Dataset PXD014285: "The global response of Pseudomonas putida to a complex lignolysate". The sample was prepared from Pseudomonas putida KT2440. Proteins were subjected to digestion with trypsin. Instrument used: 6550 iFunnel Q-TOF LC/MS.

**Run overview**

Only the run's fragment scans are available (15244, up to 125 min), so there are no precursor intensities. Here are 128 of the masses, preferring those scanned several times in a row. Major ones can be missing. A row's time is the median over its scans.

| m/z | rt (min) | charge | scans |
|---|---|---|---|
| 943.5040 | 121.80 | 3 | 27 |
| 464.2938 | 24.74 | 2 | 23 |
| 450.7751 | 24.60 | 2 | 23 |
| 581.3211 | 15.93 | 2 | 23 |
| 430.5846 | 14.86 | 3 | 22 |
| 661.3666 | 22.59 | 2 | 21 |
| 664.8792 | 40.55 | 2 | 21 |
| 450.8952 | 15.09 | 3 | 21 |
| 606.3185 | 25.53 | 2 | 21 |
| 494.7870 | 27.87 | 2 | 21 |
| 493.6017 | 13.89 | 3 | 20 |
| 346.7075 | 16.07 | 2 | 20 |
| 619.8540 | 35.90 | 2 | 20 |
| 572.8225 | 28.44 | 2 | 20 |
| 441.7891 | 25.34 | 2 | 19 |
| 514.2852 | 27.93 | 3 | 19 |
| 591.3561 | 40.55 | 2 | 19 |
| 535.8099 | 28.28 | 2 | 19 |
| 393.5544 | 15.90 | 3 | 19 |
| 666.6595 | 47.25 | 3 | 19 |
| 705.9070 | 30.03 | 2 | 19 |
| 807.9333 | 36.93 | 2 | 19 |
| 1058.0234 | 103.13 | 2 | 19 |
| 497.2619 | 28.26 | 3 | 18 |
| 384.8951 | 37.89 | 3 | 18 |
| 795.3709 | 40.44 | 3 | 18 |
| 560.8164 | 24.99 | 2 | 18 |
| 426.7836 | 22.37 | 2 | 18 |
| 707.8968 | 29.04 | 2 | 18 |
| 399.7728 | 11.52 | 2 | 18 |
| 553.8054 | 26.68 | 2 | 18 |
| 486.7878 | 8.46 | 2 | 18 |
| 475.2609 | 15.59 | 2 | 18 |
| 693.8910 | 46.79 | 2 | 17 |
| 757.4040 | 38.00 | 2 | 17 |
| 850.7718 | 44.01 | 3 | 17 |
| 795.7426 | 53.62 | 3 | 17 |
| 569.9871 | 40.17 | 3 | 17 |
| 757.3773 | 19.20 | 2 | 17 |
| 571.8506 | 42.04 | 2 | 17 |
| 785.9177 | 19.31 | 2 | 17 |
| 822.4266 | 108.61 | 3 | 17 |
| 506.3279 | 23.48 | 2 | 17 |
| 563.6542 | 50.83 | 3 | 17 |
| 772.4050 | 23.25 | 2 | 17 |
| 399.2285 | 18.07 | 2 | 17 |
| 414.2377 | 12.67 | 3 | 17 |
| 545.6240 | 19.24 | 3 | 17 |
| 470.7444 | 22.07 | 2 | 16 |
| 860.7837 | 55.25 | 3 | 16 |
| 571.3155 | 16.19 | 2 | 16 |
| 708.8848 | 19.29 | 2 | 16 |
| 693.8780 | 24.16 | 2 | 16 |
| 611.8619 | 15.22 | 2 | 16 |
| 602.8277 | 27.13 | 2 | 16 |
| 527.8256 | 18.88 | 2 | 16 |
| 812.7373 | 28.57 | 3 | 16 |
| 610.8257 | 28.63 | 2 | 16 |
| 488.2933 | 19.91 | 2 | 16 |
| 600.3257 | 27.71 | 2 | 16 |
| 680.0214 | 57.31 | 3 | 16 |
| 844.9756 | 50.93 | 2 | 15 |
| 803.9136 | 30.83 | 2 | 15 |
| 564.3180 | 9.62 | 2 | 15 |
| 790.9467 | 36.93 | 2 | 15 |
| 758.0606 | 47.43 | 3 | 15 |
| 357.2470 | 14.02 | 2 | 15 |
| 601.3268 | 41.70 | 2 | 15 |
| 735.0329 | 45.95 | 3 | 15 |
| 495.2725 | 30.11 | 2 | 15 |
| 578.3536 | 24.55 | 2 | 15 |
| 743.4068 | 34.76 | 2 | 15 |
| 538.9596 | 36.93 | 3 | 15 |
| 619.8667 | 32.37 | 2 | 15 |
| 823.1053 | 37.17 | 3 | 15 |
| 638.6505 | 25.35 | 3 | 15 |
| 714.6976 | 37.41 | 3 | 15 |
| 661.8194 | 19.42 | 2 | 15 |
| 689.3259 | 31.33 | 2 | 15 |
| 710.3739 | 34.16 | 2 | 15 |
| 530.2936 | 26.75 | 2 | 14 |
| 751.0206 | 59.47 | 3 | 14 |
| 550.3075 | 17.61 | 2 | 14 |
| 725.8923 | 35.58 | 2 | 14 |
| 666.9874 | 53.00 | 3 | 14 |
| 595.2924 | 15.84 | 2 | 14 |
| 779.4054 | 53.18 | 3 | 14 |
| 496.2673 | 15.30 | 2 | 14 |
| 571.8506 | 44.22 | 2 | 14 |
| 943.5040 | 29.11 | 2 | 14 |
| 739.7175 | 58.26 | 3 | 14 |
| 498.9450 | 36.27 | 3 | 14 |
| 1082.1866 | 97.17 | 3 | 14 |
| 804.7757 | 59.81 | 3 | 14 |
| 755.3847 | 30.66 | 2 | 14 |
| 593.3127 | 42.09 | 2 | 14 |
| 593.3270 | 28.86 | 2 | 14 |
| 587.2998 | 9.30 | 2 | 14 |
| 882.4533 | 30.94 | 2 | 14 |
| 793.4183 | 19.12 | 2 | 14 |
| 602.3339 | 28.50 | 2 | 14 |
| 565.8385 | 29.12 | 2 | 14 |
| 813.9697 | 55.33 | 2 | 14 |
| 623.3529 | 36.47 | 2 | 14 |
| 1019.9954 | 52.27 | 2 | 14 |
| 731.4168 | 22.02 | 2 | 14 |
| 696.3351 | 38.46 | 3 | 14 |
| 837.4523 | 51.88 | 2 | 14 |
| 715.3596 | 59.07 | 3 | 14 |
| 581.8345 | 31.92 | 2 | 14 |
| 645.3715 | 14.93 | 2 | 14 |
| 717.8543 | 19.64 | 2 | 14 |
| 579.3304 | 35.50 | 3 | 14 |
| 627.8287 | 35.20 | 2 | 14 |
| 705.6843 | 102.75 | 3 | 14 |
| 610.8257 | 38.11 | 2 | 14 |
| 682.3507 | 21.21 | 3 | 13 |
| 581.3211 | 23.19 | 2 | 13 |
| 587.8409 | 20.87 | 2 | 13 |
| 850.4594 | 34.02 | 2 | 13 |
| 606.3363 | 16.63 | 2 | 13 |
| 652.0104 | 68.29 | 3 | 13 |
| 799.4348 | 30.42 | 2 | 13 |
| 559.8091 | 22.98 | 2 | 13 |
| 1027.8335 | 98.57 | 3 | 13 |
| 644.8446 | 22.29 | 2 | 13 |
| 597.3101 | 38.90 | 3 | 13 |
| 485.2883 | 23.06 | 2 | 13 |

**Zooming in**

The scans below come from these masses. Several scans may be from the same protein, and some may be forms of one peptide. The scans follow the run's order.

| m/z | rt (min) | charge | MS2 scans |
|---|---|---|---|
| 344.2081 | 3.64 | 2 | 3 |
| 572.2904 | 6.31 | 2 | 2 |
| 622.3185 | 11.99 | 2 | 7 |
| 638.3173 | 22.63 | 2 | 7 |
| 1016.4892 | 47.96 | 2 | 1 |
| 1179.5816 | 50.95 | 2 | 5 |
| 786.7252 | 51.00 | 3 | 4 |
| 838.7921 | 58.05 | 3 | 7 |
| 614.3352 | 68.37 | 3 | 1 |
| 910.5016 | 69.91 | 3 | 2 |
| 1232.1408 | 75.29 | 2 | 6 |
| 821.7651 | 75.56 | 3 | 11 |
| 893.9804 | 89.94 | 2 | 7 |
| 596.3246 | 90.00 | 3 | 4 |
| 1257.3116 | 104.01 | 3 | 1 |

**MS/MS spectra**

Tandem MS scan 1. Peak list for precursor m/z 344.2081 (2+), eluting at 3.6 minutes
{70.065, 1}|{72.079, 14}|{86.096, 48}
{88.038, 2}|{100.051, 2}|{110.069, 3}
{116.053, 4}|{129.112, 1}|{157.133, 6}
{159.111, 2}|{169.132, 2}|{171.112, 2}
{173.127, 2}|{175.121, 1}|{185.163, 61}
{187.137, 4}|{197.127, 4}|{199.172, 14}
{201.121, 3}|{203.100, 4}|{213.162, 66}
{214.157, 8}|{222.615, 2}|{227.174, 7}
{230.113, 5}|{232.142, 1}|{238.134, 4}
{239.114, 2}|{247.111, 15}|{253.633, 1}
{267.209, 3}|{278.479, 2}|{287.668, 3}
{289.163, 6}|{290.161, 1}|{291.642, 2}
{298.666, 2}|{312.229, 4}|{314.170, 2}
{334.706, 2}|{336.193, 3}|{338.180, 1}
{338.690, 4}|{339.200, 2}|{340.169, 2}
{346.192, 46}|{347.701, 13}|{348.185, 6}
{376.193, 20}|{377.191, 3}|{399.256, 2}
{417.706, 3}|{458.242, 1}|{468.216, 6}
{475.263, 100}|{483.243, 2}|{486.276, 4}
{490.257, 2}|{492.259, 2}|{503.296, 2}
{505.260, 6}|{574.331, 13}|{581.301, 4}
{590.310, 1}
Peak assignments: [(175.121, "y1"), (232.142, "y2"), (289.163, "y3"), (376.193, "y4"), (475.263, "y5"), (238.134, "y5^2+"), (574.331, "y6"), (287.668, "y6^2+"), (213.162, "b2"), (312.229, "b3"), (399.256, "b4"), (458.242, "y5-17"), (185.163, "a2"), (72.079, "imm V"), (86.096, "imm L/I"), (129.112, "imm R")]
Ranked matches:
#1 IVVSGGR | 99%
Protein: Electron transfer flavoprotein subunit alpha (etfA, Q88F97)

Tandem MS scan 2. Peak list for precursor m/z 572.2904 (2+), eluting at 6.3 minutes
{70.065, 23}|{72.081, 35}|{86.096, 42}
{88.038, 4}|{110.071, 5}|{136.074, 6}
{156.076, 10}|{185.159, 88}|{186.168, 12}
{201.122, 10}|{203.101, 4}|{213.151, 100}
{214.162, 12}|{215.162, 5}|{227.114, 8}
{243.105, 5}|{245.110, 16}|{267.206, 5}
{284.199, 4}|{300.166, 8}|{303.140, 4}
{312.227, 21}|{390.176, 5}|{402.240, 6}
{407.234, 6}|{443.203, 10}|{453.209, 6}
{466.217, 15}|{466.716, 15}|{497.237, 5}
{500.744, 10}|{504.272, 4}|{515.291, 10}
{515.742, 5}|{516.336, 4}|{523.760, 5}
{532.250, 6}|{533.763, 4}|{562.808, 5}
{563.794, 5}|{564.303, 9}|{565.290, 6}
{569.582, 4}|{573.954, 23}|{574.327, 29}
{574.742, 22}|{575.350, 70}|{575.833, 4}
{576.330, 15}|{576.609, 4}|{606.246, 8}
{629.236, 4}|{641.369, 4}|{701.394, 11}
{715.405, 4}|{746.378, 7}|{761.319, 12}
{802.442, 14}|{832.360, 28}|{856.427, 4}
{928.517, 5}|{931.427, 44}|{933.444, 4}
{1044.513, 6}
Peak assignments: [(156.076, "y1"), (227.114, "y2"), (390.176, "y3"), (532.250, "y5"), (761.319, "y7"), (832.360, "y8"), (931.427, "y9"), (466.217, "y9^2+"), (1044.513, "y10"), (312.227, "b3"), (443.203, "y4-18"), (284.199, "internal-LVA"), (72.081, "imm V"), (86.096, "imm L/I"), (88.038, "imm D"), (110.071, "imm H"), (136.074, "imm Y"), (466.716, "y9^2+ isotope")]
Ranked matches:
#1 VLVADNAAYAH | 99%
Protein: Electron transfer flavoprotein subunit alpha (etfA, Q88F97)

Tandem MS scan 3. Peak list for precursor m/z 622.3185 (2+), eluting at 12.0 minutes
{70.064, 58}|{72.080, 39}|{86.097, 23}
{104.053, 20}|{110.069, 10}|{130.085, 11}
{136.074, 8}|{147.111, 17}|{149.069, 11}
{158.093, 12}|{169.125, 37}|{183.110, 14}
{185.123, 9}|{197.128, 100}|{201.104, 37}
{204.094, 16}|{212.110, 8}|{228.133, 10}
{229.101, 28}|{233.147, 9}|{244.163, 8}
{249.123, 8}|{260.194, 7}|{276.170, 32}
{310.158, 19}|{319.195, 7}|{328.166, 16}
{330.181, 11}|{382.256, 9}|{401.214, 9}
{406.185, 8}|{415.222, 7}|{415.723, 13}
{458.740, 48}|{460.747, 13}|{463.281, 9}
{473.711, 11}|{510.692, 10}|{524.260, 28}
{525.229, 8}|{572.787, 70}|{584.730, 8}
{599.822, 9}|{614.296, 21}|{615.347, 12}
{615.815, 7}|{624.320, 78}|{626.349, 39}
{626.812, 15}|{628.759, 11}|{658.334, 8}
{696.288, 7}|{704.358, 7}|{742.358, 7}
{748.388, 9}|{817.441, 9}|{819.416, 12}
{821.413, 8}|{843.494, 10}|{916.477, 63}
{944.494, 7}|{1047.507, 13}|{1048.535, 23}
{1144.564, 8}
Peak assignments: [(276.170, "y2"), (748.388, "y6"), (819.416, "y7"), (916.477, "y8"), (458.740, "y8^2+"), (1047.507, "y9"), (524.260, "y9^2+"), (1144.564, "y10"), (572.787, "y10^2+"), (197.128, "b2"), (328.166, "b3"), (158.093, "y1-17"), (401.214, "y7-18^2+"), (310.158, "b3-18"), (821.413, "b8-18"), (201.104, "internal-PM-28"), (229.101, "internal-PM"), (70.064, "imm P"), (72.080, "imm V"), (86.097, "imm L/I"), (104.053, "imm M")]
Ranked matches:
#1 VPMPALTEETR | 99%
Protein: Ribosome-recycling factor (frr, Q88MH7)

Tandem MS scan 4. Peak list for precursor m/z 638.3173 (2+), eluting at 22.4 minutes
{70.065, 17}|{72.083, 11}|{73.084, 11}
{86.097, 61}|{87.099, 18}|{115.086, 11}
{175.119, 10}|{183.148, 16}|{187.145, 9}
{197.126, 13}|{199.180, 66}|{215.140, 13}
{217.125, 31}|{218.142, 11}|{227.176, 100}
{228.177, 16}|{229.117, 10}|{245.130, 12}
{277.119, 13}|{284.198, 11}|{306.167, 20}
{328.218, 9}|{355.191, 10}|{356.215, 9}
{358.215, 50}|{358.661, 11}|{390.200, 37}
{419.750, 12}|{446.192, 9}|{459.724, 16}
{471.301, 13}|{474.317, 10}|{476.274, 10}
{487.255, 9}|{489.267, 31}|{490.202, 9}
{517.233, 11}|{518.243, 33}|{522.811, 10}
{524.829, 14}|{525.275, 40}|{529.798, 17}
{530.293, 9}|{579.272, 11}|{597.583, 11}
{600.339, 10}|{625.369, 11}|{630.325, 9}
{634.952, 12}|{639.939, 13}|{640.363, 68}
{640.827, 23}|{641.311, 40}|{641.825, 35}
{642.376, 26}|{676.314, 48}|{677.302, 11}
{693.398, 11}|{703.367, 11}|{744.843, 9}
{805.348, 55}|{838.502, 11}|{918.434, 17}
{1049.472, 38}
Peak assignments: [(175.119, "y1"), (518.243, "y4"), (676.314, "y6"), (805.348, "y7"), (918.434, "y8"), (459.724, "y8^2+"), (1049.472, "y9"), (227.176, "b2"), (358.215, "b3"), (471.301, "b4"), (600.339, "b5"), (199.180, "a2"), (487.255, "internal-LMLE"), (70.065, "imm P"), (86.097, "imm L/I")]
Ranked matches:
#1 ILMLEGTPDMR | 99%
Protein: Bacterial ferritin (ftnA, P77930)

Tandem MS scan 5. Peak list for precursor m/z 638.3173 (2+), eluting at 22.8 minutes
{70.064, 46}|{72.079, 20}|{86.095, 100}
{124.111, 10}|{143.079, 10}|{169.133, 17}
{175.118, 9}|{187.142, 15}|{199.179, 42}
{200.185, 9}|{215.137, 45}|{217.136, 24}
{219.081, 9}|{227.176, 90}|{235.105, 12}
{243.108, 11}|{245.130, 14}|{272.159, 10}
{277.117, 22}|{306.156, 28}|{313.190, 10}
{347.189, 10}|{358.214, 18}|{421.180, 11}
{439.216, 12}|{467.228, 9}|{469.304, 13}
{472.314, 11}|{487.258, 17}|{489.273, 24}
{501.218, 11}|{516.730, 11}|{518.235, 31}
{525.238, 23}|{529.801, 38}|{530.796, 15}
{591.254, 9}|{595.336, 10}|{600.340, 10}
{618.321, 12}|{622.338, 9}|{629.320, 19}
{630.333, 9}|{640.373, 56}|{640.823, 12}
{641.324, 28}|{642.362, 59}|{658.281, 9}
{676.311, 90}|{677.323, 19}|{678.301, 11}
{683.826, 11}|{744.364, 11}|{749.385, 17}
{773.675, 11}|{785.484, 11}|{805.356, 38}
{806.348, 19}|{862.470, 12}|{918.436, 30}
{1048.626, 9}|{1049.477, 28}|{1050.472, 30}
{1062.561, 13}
The same precursor as scan 4 and at about the same time. Recurring here: that scan's b3, b5, y1, y4, y6, y7, y8 and y9.
Peak assignments: [(175.118, "y1"), (306.156, "y2"), (421.180, "y3"), (518.235, "y4"), (676.311, "y6"), (805.356, "y7"), (918.436, "y8"), (1049.477, "y9"), (525.238, "y9^2+"), (227.176, "b2"), (358.214, "b3"), (600.340, "b5"), (501.218, "y4-17"), (516.730, "y9-17^2+"), (199.179, "a2"), (629.320, "parent-18^2+"), (217.136, "internal-LM-28"), (245.130, "internal-LM"), (487.258, "internal-LMLE"), (70.064, "imm P"), (86.095, "imm L/I"), (200.185, "a2 isotope"), (1050.472, "y9 isotope")]
Ranked matches:
#1 ILMLEGTPDMR | 99%
Protein: Bacterial ferritin (ftnA, P77930)

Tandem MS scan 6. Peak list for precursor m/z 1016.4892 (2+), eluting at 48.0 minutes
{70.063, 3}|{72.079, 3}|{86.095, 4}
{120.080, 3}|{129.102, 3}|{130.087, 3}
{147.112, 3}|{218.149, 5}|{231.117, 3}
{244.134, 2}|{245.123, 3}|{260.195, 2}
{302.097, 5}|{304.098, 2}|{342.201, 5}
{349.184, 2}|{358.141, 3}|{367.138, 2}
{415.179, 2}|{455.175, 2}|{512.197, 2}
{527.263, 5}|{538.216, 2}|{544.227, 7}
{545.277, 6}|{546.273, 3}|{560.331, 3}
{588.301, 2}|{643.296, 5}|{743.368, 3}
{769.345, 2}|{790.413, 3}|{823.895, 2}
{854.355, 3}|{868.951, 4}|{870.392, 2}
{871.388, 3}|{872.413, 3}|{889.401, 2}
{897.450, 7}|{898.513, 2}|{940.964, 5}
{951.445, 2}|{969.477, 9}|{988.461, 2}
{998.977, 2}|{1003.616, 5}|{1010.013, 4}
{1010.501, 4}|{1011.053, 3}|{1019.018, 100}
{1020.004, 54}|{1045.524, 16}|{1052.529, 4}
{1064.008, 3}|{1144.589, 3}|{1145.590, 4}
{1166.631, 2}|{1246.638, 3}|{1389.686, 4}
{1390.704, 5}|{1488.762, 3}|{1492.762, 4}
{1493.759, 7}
Peak assignments: [(147.112, "y1"), (260.195, "y2"), (1045.524, "y9"), (1144.589, "y10"), (1389.686, "y13"), (1488.762, "y14"), (302.097, "b3"), (415.179, "b4"), (544.227, "b5"), (643.296, "b6"), (129.102, "y1-18"), (130.087, "y1-17"), (769.345, "b8-18"), (870.392, "b9-18"), (70.063, "imm P"), (72.079, "imm V"), (86.095, "imm L/I"), (1145.590, "y10 isotope")]
Ranked matches:
#1 ADDLEVGSTVPEMIEADLK | 90%
Protein: Bacterial ferritin (ftnA, P77930)

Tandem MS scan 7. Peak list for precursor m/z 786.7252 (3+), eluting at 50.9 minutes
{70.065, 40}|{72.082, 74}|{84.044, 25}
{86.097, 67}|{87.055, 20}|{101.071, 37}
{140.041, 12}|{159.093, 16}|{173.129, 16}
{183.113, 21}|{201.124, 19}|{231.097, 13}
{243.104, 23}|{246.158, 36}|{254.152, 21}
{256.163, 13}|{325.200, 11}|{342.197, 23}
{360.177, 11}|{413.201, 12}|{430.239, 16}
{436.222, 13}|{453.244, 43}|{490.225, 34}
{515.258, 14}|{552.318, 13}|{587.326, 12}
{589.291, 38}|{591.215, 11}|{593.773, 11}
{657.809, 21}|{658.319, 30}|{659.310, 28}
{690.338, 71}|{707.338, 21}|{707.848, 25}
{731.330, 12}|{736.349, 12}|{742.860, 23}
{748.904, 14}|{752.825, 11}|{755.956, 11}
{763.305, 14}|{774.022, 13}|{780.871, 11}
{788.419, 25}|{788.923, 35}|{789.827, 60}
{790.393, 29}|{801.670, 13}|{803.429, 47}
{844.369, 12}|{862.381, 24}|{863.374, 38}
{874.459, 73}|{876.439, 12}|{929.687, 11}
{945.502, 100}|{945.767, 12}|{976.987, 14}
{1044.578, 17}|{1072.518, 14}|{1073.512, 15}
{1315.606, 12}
Peak assignments: [(246.158, "y2"), (490.225, "y4"), (589.291, "y5"), (690.338, "y6"), (803.429, "y7"), (874.459, "y8"), (945.502, "y9"), (1044.578, "y10"), (748.904, "y14^2+"), (201.124, "b2"), (515.258, "b5"), (731.330, "b7"), (862.381, "b8"), (1072.518, "b10"), (183.113, "b2-18"), (254.152, "b3-18"), (844.369, "b8-18"), (173.129, "a2"), (453.244, "internal-PLNQ"), (552.318, "internal-PLNQV"), (70.065, "imm P"), (72.082, "imm V"), (84.044, "imm E-18"), (86.097, "imm L/I"), (87.055, "imm N"), (101.071, "imm Q"), (159.093, "imm W"), (1073.512, "b10 isotope")]
Ranked matches:
#1 VTAWGSEMPLNQVAAITVEDAR | 99%
Protein: Ribosome-recycling factor (frr, Q88MH7)

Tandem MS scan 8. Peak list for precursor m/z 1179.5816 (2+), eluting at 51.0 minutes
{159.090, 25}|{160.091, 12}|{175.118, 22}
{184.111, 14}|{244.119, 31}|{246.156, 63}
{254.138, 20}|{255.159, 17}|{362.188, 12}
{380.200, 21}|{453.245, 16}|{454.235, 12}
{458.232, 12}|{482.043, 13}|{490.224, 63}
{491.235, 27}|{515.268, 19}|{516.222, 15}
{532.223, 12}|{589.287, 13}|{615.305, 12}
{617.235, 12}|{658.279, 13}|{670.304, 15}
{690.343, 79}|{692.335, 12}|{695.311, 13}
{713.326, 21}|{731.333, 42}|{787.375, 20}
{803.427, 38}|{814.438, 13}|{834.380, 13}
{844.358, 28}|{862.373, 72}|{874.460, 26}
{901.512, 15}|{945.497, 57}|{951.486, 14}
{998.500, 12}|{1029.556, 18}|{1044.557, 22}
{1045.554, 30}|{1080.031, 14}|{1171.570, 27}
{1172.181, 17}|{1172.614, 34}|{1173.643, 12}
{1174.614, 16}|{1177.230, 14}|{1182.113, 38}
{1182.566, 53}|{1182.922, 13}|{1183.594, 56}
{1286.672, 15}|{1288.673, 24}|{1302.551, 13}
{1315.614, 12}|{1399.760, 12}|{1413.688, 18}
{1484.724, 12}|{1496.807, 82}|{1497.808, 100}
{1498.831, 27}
The same neutral mass as scan 7, at another charge and at about the same time. Recurring here: scan 7's y2, y4, y5, y6, y7, y8, y9 and y10.
Peak assignments: [(175.118, "y1"), (246.156, "y2"), (490.224, "y4"), (589.287, "y5"), (690.343, "y6"), (803.427, "y7"), (874.460, "y8"), (945.497, "y9"), (1044.557, "y10"), (1172.614, "y11"), (1286.672, "y12"), (1399.760, "y13"), (1496.807, "y14"), (814.438, "y15^2+"), (458.232, "b4"), (515.268, "b5"), (731.333, "b7"), (862.373, "b8"), (1413.688, "b13"), (1484.724, "b14"), (713.326, "b7-18"), (844.358, "b8-18"), (834.380, "a8"), (453.245, "internal-PLNQ"), (159.090, "imm W"), (1497.808, "y14 isotope")]
Ranked matches:
#1 VTAWGSEMPLNQVAAITVEDAR | 99%
Protein: Ribosome-recycling factor (frr, Q88MH7)

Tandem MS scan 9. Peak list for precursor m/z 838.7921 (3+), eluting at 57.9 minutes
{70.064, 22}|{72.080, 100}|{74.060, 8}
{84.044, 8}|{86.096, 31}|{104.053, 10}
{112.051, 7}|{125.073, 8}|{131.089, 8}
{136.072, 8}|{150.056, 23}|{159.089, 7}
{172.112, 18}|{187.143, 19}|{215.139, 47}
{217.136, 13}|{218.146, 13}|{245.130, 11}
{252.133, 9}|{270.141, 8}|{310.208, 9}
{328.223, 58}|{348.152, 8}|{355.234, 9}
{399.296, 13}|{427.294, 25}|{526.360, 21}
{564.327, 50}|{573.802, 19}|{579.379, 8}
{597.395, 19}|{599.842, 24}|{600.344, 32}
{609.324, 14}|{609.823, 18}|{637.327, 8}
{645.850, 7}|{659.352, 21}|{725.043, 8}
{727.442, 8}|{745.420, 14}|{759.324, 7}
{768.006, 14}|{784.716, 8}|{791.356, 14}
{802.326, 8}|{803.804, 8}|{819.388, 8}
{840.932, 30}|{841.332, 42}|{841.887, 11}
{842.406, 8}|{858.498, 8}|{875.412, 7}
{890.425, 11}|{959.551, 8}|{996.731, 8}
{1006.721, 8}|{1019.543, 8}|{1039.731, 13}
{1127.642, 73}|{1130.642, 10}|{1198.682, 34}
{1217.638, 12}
Peak assignments: [(74.060, "y1^2+"), (218.146, "y2"), (745.420, "y8"), (858.498, "y9"), (959.551, "y10"), (1127.642, "y12"), (564.327, "y12^2+"), (1198.682, "y13"), (599.842, "y13^2+"), (215.139, "b2"), (328.223, "b3"), (427.294, "b4"), (526.360, "b5"), (597.395, "b6"), (1217.638, "b12"), (310.208, "b3-18"), (579.379, "b6-18"), (187.143, "a2"), (399.296, "a4"), (70.064, "imm P"), (72.080, "imm V"), (84.044, "imm E-18"), (86.096, "imm L/I"), (600.344, "y13^2+ isotope")]
Ranked matches:
#1 TILVVAEYEAGAVAPATLNTVAAAAK | 99%
Protein: Electron transfer flavoprotein subunit alpha (etfA, Q88F97)

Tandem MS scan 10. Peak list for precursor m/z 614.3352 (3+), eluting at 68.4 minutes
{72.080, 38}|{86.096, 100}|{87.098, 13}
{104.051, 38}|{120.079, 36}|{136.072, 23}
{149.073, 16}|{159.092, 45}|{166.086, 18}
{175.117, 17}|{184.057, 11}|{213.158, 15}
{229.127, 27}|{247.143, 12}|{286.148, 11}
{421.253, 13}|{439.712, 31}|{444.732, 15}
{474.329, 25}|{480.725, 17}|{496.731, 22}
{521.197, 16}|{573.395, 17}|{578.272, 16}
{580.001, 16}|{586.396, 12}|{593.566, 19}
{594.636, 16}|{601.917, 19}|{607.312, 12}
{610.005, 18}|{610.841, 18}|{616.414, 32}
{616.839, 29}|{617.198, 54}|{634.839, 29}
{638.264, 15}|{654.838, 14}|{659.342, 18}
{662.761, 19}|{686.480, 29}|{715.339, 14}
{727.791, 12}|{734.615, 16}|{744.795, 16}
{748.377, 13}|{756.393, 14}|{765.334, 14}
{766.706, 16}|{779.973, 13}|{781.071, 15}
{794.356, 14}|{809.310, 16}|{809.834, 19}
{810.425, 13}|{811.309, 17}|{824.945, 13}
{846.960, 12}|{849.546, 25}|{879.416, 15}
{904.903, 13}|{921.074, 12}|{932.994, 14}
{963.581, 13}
Peak assignments: [(474.329, "y4"), (573.395, "y5"), (686.480, "y6"), (849.546, "y7"), (963.581, "y8"), (765.334, "b7"), (439.712, "b8^2+"), (496.731, "b9^2+"), (578.272, "b10^2+"), (846.960, "y15-17^2+"), (72.080, "imm V"), (86.096, "imm L/I"), (104.051, "imm M")]
Ranked matches:
#1 MQGHPDVINYLVTLLK | 90%
Protein: Bacterial ferritin (ftnA, P77930)

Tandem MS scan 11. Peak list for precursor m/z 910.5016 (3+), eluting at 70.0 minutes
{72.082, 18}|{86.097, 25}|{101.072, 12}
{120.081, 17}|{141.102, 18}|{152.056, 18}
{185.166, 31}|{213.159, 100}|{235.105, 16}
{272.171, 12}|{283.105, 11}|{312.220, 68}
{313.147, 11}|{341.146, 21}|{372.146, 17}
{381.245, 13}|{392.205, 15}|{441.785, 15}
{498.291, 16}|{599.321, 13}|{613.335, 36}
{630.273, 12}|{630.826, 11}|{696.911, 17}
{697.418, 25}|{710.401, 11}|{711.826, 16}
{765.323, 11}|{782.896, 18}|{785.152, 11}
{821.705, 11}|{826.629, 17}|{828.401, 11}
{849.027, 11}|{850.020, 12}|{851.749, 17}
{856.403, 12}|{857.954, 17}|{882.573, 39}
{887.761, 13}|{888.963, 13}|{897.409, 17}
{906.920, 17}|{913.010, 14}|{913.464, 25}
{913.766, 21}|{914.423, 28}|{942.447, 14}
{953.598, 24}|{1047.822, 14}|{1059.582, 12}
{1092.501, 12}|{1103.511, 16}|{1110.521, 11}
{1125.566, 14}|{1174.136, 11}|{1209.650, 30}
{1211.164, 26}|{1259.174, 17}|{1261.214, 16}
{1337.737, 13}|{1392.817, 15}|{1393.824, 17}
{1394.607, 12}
Peak assignments: [(882.573, "y8"), (441.785, "y8^2+"), (953.598, "y9"), (1392.817, "y13"), (696.911, "y13^2+"), (1174.136, "y22^2+"), (1209.650, "y23^2+"), (1259.174, "y24^2+"), (213.159, "b2"), (498.291, "b5"), (1125.566, "b11"), (888.963, "b17^2+"), (185.166, "a2"), (341.146, "internal-PEN"), (381.245, "internal-VAPL"), (72.082, "imm V"), (86.097, "imm L/I"), (697.418, "y13^2+ isotope"), (1393.824, "y13 isotope")]
Ranked matches:
#1 VLVADNAAYAHVLPENVAPLIVELAK | 90%
Protein: Electron transfer flavoprotein subunit alpha (etfA, Q88F97)

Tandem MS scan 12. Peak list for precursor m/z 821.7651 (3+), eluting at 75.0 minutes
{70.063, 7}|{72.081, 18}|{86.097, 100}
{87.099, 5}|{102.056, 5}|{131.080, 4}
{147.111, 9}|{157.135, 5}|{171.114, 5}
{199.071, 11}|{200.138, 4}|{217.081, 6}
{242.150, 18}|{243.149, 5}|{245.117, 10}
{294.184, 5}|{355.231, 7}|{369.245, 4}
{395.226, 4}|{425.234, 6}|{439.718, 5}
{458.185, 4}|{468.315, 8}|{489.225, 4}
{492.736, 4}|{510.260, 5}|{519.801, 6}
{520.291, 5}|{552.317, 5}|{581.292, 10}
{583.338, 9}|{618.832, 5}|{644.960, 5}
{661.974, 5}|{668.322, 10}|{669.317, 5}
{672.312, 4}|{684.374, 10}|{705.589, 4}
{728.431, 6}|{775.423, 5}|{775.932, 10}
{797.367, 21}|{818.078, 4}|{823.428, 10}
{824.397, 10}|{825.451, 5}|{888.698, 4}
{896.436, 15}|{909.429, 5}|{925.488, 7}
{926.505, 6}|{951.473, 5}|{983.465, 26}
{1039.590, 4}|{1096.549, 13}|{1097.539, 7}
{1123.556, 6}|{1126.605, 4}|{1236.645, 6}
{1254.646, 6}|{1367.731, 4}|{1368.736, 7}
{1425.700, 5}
Peak assignments: [(147.111, "y1"), (294.184, "y2"), (395.226, "y3"), (510.260, "y4"), (581.292, "y5"), (668.322, "y6"), (797.367, "y7"), (896.436, "y8"), (983.465, "y9"), (1096.549, "y10"), (1425.700, "y13"), (171.114, "b2"), (242.150, "b3"), (355.231, "b4"), (468.315, "b5"), (583.338, "b6"), (925.488, "b9"), (1254.646, "b12"), (1367.731, "b13"), (439.718, "y8-18^2+"), (1236.645, "b12-18"), (199.071, "internal-SE-18"), (217.081, "internal-SE"), (369.245, "internal-AALL"), (458.185, "internal-DVDQ"), (72.081, "imm V"), (86.097, "imm L/I"), (102.056, "imm E"), (87.099, "imm L/I isotope"), (1368.736, "b13 isotope")]
Ranked matches:
#1 VAALLDVDQISEIISVESADTFK | 99%
Protein: Electron transfer flavoprotein subunit alpha (etfA, Q88F97)

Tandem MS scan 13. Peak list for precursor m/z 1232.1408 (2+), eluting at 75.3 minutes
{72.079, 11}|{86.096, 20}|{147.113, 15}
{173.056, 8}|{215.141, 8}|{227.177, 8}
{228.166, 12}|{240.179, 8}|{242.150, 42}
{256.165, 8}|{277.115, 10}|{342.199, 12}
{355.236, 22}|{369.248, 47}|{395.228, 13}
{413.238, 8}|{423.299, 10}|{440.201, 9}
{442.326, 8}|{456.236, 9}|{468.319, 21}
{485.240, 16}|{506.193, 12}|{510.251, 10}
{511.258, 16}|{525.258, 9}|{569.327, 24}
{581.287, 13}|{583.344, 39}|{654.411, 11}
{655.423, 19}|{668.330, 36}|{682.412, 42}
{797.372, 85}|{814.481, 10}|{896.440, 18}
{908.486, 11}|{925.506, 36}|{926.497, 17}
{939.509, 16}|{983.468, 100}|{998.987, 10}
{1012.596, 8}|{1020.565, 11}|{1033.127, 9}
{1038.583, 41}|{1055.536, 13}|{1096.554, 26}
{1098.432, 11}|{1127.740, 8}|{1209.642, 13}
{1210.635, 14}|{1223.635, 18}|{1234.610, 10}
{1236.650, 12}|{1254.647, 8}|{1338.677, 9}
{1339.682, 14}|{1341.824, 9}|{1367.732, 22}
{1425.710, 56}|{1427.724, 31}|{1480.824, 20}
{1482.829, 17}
Same neutral mass as scan 12, at another charge and at about the same time. The peaks in common include that scan's y4, y5, y6, y7, y8, y9, y10 and y13.
Peak assignments: [(147.113, "y1"), (395.228, "y3"), (510.251, "y4"), (581.287, "y5"), (668.330, "y6"), (797.372, "y7"), (896.440, "y8"), (983.468, "y9"), (1096.554, "y10"), (1209.642, "y11"), (1338.677, "y12"), (1425.710, "y13"), (242.150, "b3"), (355.236, "b4"), (468.319, "b5"), (583.344, "b6"), (682.412, "b7"), (925.506, "b9"), (1038.583, "b10"), (1254.647, "b12"), (1367.732, "b13"), (1480.824, "b14"), (908.486, "b9-17"), (1020.565, "b10-18"), (1236.650, "b12-18"), (1223.635, "parent-17^2+"), (227.177, "internal-LL"), (256.165, "internal-AAL"), (369.248, "internal-AALL"), (413.238, "internal-ALLD"), (72.079, "imm V"), (86.096, "imm L/I"), (1339.682, "y12 isotope")]
Ranked matches:
#1 VAALLDVDQISEIISVESADTFK | 99%
Protein: Electron transfer flavoprotein subunit alpha (etfA, Q88F97)

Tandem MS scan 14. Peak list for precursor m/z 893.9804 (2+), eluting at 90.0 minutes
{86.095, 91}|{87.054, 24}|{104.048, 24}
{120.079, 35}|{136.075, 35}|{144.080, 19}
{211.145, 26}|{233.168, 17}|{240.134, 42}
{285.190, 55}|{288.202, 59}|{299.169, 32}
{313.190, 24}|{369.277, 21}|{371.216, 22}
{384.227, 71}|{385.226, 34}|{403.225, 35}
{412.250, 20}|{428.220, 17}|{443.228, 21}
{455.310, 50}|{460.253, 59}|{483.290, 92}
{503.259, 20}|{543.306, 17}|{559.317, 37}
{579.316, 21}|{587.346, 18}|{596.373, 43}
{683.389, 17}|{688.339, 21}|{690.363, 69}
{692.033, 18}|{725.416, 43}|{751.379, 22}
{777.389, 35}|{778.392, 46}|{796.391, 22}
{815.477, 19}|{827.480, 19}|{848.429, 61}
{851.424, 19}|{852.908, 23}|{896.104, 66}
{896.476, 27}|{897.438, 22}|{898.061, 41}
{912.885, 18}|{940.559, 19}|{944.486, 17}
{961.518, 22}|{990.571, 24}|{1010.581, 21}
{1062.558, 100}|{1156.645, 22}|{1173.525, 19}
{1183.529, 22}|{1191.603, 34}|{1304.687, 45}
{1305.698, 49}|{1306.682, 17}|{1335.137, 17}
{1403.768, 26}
Peak assignments: [(288.202, "y2"), (403.225, "y3"), (460.253, "y4"), (559.317, "y5"), (690.363, "y6"), (777.389, "y7"), (848.429, "y8"), (961.518, "y9"), (1062.558, "y10"), (1191.603, "y11"), (1304.687, "y12"), (1403.768, "y13"), (313.190, "b4"), (384.227, "b5"), (483.290, "b6"), (596.373, "b7"), (725.416, "b8"), (1010.581, "b11"), (385.226, "y3-18"), (443.228, "y4-17"), (944.486, "y9-17"), (285.190, "a4"), (299.169, "internal-AGAV"), (86.095, "imm L/I"), (1305.698, "y12 isotope")]
Ranked matches:
#1 ALAGAVLETLASMVGDLR | 99%
Protein: Peptidase M14 domain-containing protein (PP_2364, Q88KC6)

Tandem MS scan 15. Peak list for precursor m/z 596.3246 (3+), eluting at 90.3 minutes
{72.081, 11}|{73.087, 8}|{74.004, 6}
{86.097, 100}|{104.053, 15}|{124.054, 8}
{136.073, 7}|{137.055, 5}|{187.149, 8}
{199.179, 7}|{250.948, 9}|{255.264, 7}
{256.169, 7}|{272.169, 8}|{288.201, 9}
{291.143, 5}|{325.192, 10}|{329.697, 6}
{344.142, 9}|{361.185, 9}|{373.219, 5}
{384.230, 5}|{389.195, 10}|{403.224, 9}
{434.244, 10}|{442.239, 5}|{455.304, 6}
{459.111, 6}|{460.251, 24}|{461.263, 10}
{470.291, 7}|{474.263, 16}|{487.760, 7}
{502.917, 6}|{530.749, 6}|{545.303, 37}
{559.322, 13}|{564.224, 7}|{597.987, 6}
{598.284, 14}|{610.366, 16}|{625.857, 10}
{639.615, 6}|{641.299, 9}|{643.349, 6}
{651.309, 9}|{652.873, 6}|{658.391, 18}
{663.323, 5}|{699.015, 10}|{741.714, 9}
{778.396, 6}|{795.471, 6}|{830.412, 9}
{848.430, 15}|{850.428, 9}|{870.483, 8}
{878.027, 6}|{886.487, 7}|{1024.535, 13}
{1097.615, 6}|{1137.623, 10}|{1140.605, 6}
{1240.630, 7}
Same neutral mass as scan 14, in a different charge state and at about the same time. Recurring here: that scan's b5, y2, y3, y4, y5 and y8.
Peak assignments: [(288.201, "y2"), (403.224, "y3"), (460.251, "y4"), (559.322, "y5"), (389.195, "y7^2+"), (848.430, "y8"), (256.169, "b3"), (384.230, "b5"), (1097.615, "b12"), (442.239, "y4-18"), (830.412, "y8-18"), (72.081, "imm V"), (86.097, "imm L/I"), (104.053, "imm M")]
Ranked matches:
#1 ALAGAVLETLASMVGDLR | 99%
Protein: Peptidase M14 domain-containing protein (PP_2364, Q88KC6)

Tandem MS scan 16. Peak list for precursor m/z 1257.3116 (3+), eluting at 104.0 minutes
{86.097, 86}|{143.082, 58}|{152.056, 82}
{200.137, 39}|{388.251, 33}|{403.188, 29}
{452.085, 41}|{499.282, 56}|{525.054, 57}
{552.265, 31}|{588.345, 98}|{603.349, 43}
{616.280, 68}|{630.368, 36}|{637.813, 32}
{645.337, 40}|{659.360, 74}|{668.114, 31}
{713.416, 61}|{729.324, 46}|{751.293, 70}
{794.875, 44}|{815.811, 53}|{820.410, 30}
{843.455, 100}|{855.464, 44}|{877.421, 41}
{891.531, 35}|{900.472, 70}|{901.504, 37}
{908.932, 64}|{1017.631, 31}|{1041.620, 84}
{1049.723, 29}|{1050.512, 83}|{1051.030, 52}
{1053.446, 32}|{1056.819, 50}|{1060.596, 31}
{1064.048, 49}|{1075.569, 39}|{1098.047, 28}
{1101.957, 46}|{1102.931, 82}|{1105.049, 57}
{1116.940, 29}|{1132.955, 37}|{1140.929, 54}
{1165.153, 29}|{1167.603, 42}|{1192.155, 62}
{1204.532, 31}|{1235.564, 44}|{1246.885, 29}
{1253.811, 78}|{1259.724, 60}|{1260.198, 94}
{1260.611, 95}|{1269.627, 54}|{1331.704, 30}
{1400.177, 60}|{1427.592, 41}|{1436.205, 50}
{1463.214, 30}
Peak assignments: no assignments
Ranked matches: no confident match

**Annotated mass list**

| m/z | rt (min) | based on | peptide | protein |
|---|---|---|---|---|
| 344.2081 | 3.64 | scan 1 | IVVSGGR | etfA |
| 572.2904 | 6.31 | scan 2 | VLVADNAAYAH | etfA |
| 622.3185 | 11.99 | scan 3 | VPMPALTEETR | frr |
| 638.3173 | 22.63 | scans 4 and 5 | ILMLEGTPDMR | ftnA |
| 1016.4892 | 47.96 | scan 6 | ADDLEVGSTVPEMIEADLK | ftnA |
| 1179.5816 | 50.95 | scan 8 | VTAWGSEMPLNQVAAITVEDAR | frr |
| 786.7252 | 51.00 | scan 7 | VTAWGSEMPLNQVAAITVEDAR | frr |
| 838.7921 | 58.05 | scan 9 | TILVVAEYEAGAVAPATLNTVAAAAK | etfA |
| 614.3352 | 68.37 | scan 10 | MQGHPDVINYLVTLLK | ftnA |
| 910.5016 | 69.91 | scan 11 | VLVADNAAYAHVLPENVAPLIVELAK | etfA |
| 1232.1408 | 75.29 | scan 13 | VAALLDVDQISEIISVESADTFK | etfA |
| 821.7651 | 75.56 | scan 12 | VAALLDVDQISEIISVESADTFK | etfA |
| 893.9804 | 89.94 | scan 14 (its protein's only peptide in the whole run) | ALAGAVLETLASMVGDLR | Peptidase M14 domain-containing protein (Q88KC6) (rests on one peptide) |
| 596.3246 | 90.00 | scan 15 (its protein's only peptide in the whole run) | ALAGAVLETLASMVGDLR | Peptidase M14 domain-containing protein (Q88KC6) (rests on one peptide) |
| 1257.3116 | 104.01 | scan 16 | unknown | - |

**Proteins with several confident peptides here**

- Scans 1, 2, 9, 11, 12 and 13: 5 peptides of Electron transfer flavoprotein subunit alpha (etfA, Q88F97). These scans cover residues 2-27, 57-82, 102-124 and 196-202 of its 309 residues.
- Scans 3, 7 and 8: 2 peptides of Ribosome-recycling factor (frr, Q88MH7). These scans cover residues 42-63 and 100-110 of its 185 residues.
- Scans 4, 5, 6 and 10: 3 peptides of Bacterial ferritin (ftnA, P77930). These scans cover residues 1-16 and 62-91 of its 154 residues.